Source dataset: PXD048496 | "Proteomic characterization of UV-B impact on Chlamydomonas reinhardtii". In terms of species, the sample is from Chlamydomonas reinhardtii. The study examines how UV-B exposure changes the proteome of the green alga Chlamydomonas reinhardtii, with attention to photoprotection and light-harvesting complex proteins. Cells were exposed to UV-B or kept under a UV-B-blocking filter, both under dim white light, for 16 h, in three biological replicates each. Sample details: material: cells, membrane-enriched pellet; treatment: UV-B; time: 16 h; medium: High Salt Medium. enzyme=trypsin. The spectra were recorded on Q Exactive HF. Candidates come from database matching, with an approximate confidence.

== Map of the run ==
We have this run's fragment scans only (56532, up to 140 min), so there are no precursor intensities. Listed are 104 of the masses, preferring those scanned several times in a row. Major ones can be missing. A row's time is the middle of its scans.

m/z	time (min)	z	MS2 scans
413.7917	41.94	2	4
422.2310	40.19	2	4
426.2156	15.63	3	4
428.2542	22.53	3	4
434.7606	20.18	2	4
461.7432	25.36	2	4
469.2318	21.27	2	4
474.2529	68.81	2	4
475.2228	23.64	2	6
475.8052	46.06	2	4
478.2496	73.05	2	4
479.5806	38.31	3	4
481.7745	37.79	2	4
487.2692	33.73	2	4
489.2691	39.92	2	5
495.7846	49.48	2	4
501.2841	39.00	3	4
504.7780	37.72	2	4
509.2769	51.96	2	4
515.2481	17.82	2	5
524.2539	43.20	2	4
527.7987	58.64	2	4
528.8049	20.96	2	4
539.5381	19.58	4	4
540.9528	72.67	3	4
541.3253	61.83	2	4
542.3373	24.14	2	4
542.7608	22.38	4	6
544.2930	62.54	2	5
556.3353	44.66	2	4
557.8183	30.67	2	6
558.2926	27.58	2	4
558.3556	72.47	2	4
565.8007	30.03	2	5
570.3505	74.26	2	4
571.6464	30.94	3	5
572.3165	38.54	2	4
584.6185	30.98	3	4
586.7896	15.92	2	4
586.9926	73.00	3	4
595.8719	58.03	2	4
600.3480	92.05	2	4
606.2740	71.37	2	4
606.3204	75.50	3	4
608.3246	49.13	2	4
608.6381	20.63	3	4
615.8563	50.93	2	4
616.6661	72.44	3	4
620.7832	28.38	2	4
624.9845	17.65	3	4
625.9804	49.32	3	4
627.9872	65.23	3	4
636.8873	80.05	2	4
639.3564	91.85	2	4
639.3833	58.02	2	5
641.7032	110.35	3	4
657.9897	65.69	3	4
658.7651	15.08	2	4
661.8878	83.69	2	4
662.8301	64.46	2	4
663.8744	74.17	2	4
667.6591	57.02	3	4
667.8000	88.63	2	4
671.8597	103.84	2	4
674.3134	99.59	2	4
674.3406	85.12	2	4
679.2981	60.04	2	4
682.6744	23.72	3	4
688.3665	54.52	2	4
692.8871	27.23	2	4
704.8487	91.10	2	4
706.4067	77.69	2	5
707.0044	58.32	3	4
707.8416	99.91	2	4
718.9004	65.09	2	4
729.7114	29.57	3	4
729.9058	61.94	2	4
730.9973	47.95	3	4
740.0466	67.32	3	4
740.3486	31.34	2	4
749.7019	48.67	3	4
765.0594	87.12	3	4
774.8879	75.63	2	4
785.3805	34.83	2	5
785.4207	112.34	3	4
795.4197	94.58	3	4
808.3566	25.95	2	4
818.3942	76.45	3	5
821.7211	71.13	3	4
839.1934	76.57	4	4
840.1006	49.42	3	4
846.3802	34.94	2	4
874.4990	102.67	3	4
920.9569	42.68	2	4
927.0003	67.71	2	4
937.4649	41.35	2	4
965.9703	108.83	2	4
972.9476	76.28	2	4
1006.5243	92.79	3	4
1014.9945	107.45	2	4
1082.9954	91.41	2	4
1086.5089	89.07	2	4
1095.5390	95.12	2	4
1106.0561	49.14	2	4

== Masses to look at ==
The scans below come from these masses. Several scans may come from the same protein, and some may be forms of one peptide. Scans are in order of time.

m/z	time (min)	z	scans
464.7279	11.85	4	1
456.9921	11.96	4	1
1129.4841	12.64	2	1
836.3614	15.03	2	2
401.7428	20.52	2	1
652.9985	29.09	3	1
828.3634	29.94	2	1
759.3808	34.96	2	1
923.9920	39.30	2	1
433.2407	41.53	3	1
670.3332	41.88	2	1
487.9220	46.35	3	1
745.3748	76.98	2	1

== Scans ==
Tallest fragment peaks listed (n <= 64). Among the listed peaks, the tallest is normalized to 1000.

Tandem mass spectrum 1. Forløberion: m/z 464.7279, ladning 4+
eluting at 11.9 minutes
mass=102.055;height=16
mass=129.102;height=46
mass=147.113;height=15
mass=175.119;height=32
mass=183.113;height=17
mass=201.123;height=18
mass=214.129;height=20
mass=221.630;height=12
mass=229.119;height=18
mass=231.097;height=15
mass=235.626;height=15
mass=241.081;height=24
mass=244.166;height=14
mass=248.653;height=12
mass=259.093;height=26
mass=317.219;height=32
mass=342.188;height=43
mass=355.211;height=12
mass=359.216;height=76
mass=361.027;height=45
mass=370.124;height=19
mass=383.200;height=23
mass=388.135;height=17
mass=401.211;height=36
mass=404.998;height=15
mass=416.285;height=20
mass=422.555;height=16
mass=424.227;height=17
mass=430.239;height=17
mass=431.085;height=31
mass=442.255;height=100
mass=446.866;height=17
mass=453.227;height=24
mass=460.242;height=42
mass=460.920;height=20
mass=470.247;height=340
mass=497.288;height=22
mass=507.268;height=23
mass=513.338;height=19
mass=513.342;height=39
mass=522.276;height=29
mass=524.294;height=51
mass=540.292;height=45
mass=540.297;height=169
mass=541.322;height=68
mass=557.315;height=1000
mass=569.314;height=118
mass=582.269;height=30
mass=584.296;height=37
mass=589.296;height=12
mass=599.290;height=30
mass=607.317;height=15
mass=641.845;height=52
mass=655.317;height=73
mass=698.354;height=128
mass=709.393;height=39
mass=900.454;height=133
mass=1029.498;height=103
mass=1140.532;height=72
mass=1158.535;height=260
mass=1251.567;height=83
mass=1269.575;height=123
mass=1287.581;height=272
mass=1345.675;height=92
What each peak is:
m/z 557.315: y4
m/z 470.247: b4
m/z 1287.581: y10
m/z 1158.535: y9
m/z 900.454: y7
m/z 698.354: b6
m/z 1269.575: y10-H2O
m/z 569.314: b5
m/z 1029.498: y8
m/z 442.255: y3-H2O
m/z 655.317: y5-NH3
m/z 1140.532: y9-H2O
m/z 541.322: a5
m/z 540.292: y4-NH3
m/z 342.188: b3
m/z 175.119: y1
m/z 259.093: int EE
m/z 241.081: int EE-H2O
m/z 453.227: b4-NH3
m/z 383.200: int PRE
m/z 214.129: b2
m/z 370.124: int EEE-H2O
m/z 229.119: int VE
m/z 201.123: int VE-CO
m/z 388.135: int EEE
m/z 102.055: Imm-E
m/z 235.626: b4^2
m/z 231.097: int EE-CO
m/z 221.630: y3-H2O^2
Ranking:
1. GRQQVEEEVEDPRER: confident
Source protein: Plastid lipid-associated protein/fibrillin conserved domain-containing protein (CHLRE_07g325736v5, A0A2K3DJF7)

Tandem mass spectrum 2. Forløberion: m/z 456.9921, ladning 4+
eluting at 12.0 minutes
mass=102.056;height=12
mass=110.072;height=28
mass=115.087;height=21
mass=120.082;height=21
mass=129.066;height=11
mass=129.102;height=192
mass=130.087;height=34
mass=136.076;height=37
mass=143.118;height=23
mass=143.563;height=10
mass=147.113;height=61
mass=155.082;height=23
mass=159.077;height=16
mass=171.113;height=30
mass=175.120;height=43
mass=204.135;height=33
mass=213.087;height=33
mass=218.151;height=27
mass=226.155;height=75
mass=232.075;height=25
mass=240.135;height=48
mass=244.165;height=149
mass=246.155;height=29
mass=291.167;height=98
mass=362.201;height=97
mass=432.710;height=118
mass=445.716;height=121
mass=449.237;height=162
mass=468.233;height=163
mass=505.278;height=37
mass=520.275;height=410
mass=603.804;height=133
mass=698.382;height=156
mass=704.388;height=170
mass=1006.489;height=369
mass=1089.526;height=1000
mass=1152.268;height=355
What each peak is:
m/z 1089.526: b10-H2O
m/z 520.275: y6
m/z 1006.489: b9
m/z 129.102: y1-H2O
m/z 704.388: b6
m/z 468.233: b8^2
m/z 449.237: y5
m/z 603.804: b11^2
m/z 432.710: b7^2
m/z 291.167: y3
m/z 362.201: y4
m/z 147.113: y1
m/z 130.087: y1-NH3
m/z 204.135: y2
m/z 171.113: int VA
m/z 110.072: Imm-H
m/z 232.075: int C(cam)A
m/z 143.118: int VA-CO
m/z 159.077: int AS
m/z 102.056: Imm-E
Ranking:
1. LAERPHC(cam)AATVVASASGK: confident
Source protein: Glutathione S-transferase (CHLRE_15g636800v5, A0A2K3CWI8)

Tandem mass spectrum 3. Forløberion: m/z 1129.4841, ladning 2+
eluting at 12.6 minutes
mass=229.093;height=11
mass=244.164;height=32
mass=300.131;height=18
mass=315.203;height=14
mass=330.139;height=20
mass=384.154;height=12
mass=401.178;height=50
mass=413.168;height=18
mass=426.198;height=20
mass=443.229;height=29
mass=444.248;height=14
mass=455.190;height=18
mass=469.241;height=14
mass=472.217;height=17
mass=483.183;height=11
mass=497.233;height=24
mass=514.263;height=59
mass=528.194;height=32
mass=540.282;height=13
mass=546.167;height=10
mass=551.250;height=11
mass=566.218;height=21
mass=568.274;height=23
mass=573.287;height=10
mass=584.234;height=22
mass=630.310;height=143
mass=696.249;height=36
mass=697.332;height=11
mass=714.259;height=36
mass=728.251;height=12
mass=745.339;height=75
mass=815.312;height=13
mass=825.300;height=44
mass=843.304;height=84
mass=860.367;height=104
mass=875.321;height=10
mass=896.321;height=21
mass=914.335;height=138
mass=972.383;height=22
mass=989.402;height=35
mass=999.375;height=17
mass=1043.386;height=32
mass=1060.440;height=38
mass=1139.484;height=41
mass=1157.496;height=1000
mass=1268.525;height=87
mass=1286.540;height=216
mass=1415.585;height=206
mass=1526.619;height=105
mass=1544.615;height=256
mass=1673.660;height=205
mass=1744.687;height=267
What each peak is:
m/z 1157.496: y11
m/z 1744.687: y16
m/z 1544.615: y14
m/z 1286.540: y12
m/z 1415.585: y13
m/z 1673.660: y15
m/z 630.310: y6
m/z 1526.619: y14-H2O
m/z 860.367: y8
m/z 1268.525: y12-H2O
m/z 745.339: y7
m/z 514.263: b5
m/z 401.178: int TNNA
m/z 1139.484: y11-H2O
m/z 1060.440: y10
m/z 989.402: y9
m/z 528.194: int PAEDD
m/z 244.164: y2
m/z 443.229: b4
m/z 497.233: b5-NH3
m/z 568.274: b6-NH3
m/z 972.383: y9-NH3
m/z 426.198: b4-NH3
m/z 330.139: int TNN
m/z 300.131: int NNA
m/z 413.168: int PAED
m/z 315.203: y3
m/z 444.248: y4
m/z 229.093: int NN
m/z 573.287: y5
Ranking:
1. ITNNAAEEEEPAEDDGEEAPK: confident
Source protein: Plastid lipid-associated protein/fibrillin conserved domain-containing protein (CHLRE_07g325736v5, A0A2K3DJF7)

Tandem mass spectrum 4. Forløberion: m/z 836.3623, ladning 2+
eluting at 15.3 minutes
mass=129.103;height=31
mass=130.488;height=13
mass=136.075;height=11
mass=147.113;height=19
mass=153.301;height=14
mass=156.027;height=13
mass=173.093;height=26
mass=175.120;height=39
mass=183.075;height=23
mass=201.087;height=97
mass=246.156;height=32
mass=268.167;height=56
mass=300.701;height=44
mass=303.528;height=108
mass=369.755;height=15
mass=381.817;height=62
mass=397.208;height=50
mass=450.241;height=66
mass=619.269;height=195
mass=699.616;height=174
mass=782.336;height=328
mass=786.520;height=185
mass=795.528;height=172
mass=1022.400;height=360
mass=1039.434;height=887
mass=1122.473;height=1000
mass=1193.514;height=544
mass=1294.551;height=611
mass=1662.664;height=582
What each peak is:
m/z 1122.473: y9-CH4SO
m/z 1039.434: y8
m/z 1294.551: y11-CH4SO
m/z 1193.514: y10-CH4SO
m/z 1022.400: y8-NH3
m/z 782.336: y6
m/z 619.269: y5
m/z 201.087: b2
m/z 397.208: b4-H2O
m/z 175.120: y1
m/z 246.156: y2
m/z 173.093: a2
m/z 183.075: b2-H2O
m/z 136.075: Imm-Y
Ranking:
1. EAITAM(ox)QEYEDEAR: fairly confident
Source protein: Uncharacterized protein (CHLRE_11g477850v5, A0A2K3D8G2)

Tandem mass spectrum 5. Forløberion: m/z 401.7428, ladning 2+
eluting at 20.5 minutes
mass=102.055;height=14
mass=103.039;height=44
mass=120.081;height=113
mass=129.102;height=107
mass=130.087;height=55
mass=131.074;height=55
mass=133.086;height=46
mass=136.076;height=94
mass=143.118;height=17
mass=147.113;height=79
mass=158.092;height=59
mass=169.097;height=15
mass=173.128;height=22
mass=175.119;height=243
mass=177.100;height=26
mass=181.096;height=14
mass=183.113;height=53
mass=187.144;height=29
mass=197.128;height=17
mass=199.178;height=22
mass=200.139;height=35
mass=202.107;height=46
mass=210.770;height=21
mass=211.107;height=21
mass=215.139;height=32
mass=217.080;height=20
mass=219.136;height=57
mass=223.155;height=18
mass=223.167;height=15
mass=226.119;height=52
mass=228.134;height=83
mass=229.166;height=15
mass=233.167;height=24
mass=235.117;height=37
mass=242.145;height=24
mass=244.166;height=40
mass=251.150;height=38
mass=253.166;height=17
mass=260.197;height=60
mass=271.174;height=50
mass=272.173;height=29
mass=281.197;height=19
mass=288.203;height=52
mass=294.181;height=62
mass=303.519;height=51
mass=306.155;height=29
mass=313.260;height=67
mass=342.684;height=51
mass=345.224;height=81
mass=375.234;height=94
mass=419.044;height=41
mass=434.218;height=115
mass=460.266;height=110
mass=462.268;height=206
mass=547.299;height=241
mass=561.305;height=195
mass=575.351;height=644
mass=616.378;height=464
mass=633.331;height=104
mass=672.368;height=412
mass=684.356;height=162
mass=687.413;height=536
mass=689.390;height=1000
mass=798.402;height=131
What each peak is:
m/z 689.390: y6
m/z 575.351: y5
m/z 672.368: y6-NH3
m/z 175.119: y1
m/z 462.268: y4
m/z 375.234: y3
m/z 228.134: b2
m/z 158.092: y1-NH3
m/z 288.203: y2
m/z 271.174: y2-NH3
m/z 200.139: a2
m/z 211.107: b2-NH3
Ranking:
1. INLSSIR: confident
Source protein: Uncharacterized protein (CHLRE_11g477850v5, A0A2K3D8G2)

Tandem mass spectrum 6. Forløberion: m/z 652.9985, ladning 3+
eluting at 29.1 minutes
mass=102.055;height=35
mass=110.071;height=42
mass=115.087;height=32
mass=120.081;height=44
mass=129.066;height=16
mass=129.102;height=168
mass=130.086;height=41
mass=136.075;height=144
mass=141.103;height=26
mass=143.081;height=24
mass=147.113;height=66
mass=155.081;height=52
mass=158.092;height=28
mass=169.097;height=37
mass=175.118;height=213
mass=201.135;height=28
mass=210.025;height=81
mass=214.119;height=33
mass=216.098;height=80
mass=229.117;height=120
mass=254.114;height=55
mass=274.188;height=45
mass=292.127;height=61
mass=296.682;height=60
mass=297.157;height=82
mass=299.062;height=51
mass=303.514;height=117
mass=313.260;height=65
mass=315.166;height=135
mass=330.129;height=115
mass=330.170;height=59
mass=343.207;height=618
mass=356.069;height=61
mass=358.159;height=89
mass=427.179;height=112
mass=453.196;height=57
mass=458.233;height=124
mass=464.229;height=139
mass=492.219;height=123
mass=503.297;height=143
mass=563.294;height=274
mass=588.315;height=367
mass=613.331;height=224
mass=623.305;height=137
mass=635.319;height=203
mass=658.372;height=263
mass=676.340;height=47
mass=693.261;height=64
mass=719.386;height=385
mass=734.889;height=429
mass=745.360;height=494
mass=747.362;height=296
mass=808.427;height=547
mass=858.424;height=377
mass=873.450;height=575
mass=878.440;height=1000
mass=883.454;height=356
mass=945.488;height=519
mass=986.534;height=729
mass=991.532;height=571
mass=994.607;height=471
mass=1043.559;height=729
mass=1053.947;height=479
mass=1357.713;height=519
What each peak is:
m/z 986.534: y8
m/z 1043.559: y9
m/z 343.207: y3
m/z 873.450: y7
m/z 1357.713: y13
m/z 175.118: y1
m/z 315.166: int GSGL
m/z 458.233: y4
m/z 330.129: b3
m/z 102.055: Imm-E
m/z 158.092: y1-NH3
Ranking:
1. AEEAAQGSGLGLWTKDPAR: fairly confident
Source protein: Uncharacterized protein (CHLRE_11g477850v5, A0A2K3D8G2)

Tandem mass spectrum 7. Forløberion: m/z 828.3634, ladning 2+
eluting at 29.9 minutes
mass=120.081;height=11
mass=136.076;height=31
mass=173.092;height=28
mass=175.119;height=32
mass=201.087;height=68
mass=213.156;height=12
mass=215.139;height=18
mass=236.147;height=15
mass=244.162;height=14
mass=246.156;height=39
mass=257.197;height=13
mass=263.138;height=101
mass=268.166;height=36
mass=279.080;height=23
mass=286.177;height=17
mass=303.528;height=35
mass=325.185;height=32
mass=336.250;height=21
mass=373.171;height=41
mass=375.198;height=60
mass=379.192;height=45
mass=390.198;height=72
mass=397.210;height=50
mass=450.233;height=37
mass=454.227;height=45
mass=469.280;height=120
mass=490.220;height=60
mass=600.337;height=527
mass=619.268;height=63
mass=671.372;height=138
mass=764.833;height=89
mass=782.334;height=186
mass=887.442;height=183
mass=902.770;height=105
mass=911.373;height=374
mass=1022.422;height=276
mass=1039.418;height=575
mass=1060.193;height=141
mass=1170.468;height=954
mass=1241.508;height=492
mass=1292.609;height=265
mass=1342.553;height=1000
Relative to scan 4, the neutral mass is about 16.00 Da lighter. Recurring here: that scan's b2, y1, y2, y5 and y6.
What each peak is:
m/z 1342.553: y11
m/z 1170.468: y9
m/z 1241.508: y10
m/z 911.373: y7
m/z 782.334: y6
m/z 201.087: b2
m/z 619.268: y5
m/z 375.198: y3
m/z 490.220: y4
m/z 397.210: b4-H2O
m/z 246.156: y2
m/z 175.119: y1
m/z 136.076: Imm-Y
m/z 173.092: a2
m/z 215.139: int IT
m/z 286.177: a3
Ranking:
1. EAITAMQEYEDEAR: confident
Source protein: Uncharacterized protein (CHLRE_11g477850v5, A0A2K3D8G2)

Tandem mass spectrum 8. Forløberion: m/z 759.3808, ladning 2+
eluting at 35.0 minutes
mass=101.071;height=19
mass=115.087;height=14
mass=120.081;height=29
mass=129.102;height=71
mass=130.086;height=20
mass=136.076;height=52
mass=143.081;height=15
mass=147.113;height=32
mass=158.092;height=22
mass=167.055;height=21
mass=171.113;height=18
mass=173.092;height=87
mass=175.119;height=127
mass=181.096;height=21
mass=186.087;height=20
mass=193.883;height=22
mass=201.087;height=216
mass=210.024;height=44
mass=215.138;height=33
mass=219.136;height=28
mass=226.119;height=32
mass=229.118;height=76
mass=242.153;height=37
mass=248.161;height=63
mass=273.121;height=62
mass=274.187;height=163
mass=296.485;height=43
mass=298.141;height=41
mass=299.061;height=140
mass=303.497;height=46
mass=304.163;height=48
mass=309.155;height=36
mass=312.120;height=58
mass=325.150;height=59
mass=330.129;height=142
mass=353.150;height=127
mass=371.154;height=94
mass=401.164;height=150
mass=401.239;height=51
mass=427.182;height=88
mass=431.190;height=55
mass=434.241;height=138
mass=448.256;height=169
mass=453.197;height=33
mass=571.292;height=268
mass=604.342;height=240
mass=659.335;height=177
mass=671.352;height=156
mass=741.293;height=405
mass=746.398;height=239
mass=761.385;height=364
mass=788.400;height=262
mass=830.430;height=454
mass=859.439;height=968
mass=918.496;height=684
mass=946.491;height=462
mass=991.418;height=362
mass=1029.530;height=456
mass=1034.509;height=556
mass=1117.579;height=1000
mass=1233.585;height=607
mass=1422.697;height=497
Compared with scan 6, the neutral mass is about 439.23 Da lighter. The peaks in common include scan 6's b3. Moved by the same mass: scan 6's y9 to 604.342 (y5 here), y13 to 918.496 (y9 here).
What each peak is:
m/z 1117.579: y11
m/z 918.496: y9
m/z 1029.530: y10-NH3
m/z 604.342: y5
m/z 201.087: b2
m/z 659.335: y13^2
m/z 401.164: b4
m/z 330.129: b3
m/z 434.241: y3
m/z 173.092: a2
m/z 129.102: y1-H2O
m/z 248.161: y2
m/z 273.121: int QGS
m/z 312.120: b3-H2O
m/z 147.113: y1
m/z 130.086: y1-NH3
m/z 101.071: Imm-Q
Ranking:
1. AEEAAQGSGLGLWTK: confident
Source protein: Uncharacterized protein (CHLRE_11g477850v5, A0A2K3D8G2)

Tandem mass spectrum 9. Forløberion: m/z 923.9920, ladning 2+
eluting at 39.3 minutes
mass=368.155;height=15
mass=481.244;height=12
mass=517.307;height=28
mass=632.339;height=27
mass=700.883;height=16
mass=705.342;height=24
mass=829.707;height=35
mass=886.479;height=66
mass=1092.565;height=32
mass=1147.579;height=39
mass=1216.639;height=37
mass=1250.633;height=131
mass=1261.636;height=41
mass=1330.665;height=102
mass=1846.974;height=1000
What each peak is:
m/z 1846.974: precursor
m/z 1250.633: y12-NH3
m/z 1330.665: b12
m/z 517.307: y5
m/z 632.339: y6
m/z 368.155: b3
m/z 481.244: b4
Ranking:
1. (pyro)-QQQIVPIRGPDDTAGIR: fairly confident
Source protein: Methionine aminopeptidase (CHLRE_06g279750v5, A8J1Z0)

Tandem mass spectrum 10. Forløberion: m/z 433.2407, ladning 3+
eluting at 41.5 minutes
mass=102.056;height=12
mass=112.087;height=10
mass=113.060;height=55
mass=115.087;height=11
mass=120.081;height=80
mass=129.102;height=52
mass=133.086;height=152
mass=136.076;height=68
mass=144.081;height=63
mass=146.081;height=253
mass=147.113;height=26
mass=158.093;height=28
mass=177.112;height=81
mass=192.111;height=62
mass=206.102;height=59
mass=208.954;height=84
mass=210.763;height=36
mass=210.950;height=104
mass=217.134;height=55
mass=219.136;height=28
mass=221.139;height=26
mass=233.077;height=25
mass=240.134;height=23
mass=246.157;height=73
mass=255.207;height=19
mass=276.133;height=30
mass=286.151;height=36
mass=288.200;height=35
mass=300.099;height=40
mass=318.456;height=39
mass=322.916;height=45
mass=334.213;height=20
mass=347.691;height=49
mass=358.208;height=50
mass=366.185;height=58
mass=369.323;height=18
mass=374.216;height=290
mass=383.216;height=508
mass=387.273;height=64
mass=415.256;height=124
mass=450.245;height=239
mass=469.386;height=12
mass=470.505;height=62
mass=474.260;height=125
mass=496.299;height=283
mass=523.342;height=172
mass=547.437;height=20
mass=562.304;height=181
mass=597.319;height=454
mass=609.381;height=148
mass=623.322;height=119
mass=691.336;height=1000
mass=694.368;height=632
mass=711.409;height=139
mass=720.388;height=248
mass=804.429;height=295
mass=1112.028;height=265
What each peak is:
m/z 694.368: y5
m/z 597.319: y4
m/z 450.245: y3
m/z 562.304: b9^2
m/z 120.081: Imm-F
m/z 136.076: Imm-Y
m/z 347.691: y5^2
m/z 286.151: y2-NH3
m/z 158.093: y1-NH3
m/z 112.087: Imm-R-NH3
Ranking:
1. AKQYLPFFQR: fairly confident
Source protein: Uncharacterized protein (CHLRE_11g477850v5, A0A2K3D8G2)

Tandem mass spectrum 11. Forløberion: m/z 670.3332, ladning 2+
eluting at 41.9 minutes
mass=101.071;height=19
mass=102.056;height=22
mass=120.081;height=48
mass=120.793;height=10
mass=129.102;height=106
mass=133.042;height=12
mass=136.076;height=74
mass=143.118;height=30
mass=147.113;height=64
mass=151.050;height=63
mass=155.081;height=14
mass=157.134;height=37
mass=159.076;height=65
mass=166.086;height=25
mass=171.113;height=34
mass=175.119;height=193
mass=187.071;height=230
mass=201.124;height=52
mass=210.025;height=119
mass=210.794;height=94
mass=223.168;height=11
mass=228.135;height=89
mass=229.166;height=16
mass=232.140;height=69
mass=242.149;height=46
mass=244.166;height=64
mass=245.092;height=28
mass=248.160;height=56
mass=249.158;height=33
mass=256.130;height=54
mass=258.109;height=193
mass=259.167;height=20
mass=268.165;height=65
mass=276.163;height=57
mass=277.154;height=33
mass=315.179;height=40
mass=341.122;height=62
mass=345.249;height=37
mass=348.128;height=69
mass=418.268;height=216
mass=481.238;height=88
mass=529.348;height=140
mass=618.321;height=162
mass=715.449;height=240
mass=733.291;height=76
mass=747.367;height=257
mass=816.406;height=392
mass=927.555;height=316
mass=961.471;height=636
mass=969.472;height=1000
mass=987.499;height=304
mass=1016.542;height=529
What each peak is:
m/z 969.472: y8
m/z 187.071: b2
m/z 418.268: y4
m/z 258.109: b3
m/z 129.102: y1-H2O
m/z 136.076: Imm-Y
m/z 159.076: a2
m/z 147.113: y1
m/z 248.160: y2
m/z 133.042: Imm-C(cam)
Ranking:
1. DAALDYC(cam)IGLTK: confident
Source protein: Dihydroorotate dehydrogenase (quinone), mitochondrial (CHLRE_03g199423v5, A0A2K3DZJ5)

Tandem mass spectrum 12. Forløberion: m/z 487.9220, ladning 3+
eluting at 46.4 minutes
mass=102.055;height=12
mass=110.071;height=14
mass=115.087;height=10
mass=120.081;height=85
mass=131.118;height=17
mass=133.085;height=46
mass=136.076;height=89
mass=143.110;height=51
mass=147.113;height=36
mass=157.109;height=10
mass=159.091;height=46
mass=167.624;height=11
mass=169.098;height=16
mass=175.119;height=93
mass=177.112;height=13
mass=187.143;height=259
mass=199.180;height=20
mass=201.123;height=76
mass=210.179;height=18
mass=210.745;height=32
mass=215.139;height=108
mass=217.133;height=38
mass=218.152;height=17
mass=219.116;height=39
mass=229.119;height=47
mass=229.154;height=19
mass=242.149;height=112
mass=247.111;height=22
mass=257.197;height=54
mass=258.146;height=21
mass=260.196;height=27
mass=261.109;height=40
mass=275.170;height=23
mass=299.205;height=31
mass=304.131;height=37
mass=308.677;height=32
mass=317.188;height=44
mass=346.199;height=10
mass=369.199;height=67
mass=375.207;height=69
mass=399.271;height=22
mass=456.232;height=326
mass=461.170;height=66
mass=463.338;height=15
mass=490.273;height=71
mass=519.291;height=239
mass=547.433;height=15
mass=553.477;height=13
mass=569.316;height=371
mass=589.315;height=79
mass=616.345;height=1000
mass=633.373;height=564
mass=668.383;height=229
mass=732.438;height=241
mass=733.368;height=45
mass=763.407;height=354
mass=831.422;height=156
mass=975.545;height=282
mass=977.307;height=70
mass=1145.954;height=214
What each peak is:
m/z 569.316: y5
m/z 456.232: y4
m/z 668.383: y6
m/z 175.119: y1
m/z 136.076: Imm-Y
m/z 369.199: y3
m/z 219.116: a2
m/z 304.131: b3
m/z 247.111: b2
m/z 258.146: int LSG
m/z 110.071: Imm-H
m/z 102.055: Imm-E
m/z 157.109: y1-H2O
Ranking:
1. M(ox)VGVVEYVLSGHR: confident
Source protein: Uncharacterized protein (CHLRE_11g477850v5, A0A2K3D8G2)

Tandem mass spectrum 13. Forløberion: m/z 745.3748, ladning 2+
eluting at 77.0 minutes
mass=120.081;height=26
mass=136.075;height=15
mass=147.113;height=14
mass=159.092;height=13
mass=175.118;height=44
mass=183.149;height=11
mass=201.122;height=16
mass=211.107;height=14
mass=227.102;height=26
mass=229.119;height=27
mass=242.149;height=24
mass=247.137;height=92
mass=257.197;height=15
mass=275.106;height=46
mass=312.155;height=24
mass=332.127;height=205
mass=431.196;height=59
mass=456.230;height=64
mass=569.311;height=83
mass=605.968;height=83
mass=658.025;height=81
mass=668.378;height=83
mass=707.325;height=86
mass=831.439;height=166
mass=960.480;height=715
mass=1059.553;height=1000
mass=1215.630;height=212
Against scan 12, the neutral mass is about 27.99 Da heavier. Recurring here: scan 12's y1, y4, y5 and y6. Moved by the same mass: that scan's b2 to 275.106, b3 to 332.127.
What each peak is:
m/z 1059.553: y9
m/z 960.480: y8
m/z 1215.630: y11
m/z 332.127: b3
m/z 831.439: y7
m/z 569.311: y5
m/z 668.378: y6
m/z 456.230: y4
m/z 431.196: b4
m/z 275.106: b2
m/z 175.118: y1
m/z 229.119: int VE
m/z 201.122: int LS
m/z 136.075: Imm-Y
m/z 211.107: b2-CH4SO
Ranking:
1. (fo)-M(ox)VGVVEYVLSGHR: fairly confident
Source protein: Uncharacterized protein (CHLRE_11g477850v5, A0A2K3D8G2)

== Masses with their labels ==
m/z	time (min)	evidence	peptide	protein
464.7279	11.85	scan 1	GRQQVEEEVEDPRER	Plastid lipid-associated protein/fibrillin conserved domain-containing protein (A0A2K3DJF7)
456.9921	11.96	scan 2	LAERPHC(cam)AATVVASASGK	Glutathione S-transferase (A0A2K3CWI8)
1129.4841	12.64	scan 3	ITNNAAEEEEPAEDDGEEAPK	Plastid lipid-associated protein/fibrillin conserved domain-containing protein (A0A2K3DJF7)
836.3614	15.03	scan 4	EAITAM(ox)QEYEDEAR	Uncharacterized protein (A0A2K3D8G2)
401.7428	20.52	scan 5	INLSSIR	Uncharacterized protein (A0A2K3D8G2)
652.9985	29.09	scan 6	AEEAAQGSGLGLWTKDPAR	Uncharacterized protein (A0A2K3D8G2)
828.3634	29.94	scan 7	EAITAMQEYEDEAR	Uncharacterized protein (A0A2K3D8G2)
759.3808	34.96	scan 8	AEEAAQGSGLGLWTK	Uncharacterized protein (A0A2K3D8G2)
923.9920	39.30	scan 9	(pyro)-QQQIVPIRGPDDTAGIR	Methionine aminopeptidase (A8J1Z0)
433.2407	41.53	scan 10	AKQYLPFFQR	Uncharacterized protein (A0A2K3D8G2)
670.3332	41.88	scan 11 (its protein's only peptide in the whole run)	DAALDYC(cam)IGLTK	Dihydroorotate dehydrogenase (quinone), mitochondrial (A0A2K3DZJ5) (rests on one peptide)
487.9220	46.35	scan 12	M(ox)VGVVEYVLSGHR	Uncharacterized protein (A0A2K3D8G2)
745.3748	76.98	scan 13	(fo)-M(ox)VGVVEYVLSGHR	Uncharacterized protein (A0A2K3D8G2)

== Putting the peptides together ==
- Scans 1 and 3: 2 peptides of Plastid lipid-associated protein/fibrillin conserved domain-containing protein (CHLRE_07g325736v5, A0A2K3DJF7). These scans cover residues 260-280 and 357-371 of its 530 residues.
- Scans 4, 5, 6, 7, 8, 10, 12 and 13: 6 peptides of Uncharacterized protein (CHLRE_11g477850v5, A0A2K3D8G2). These scans cover residues 131-149, 426-432, 571-580, 584-596 and 1008-1021 of its 1060 residues.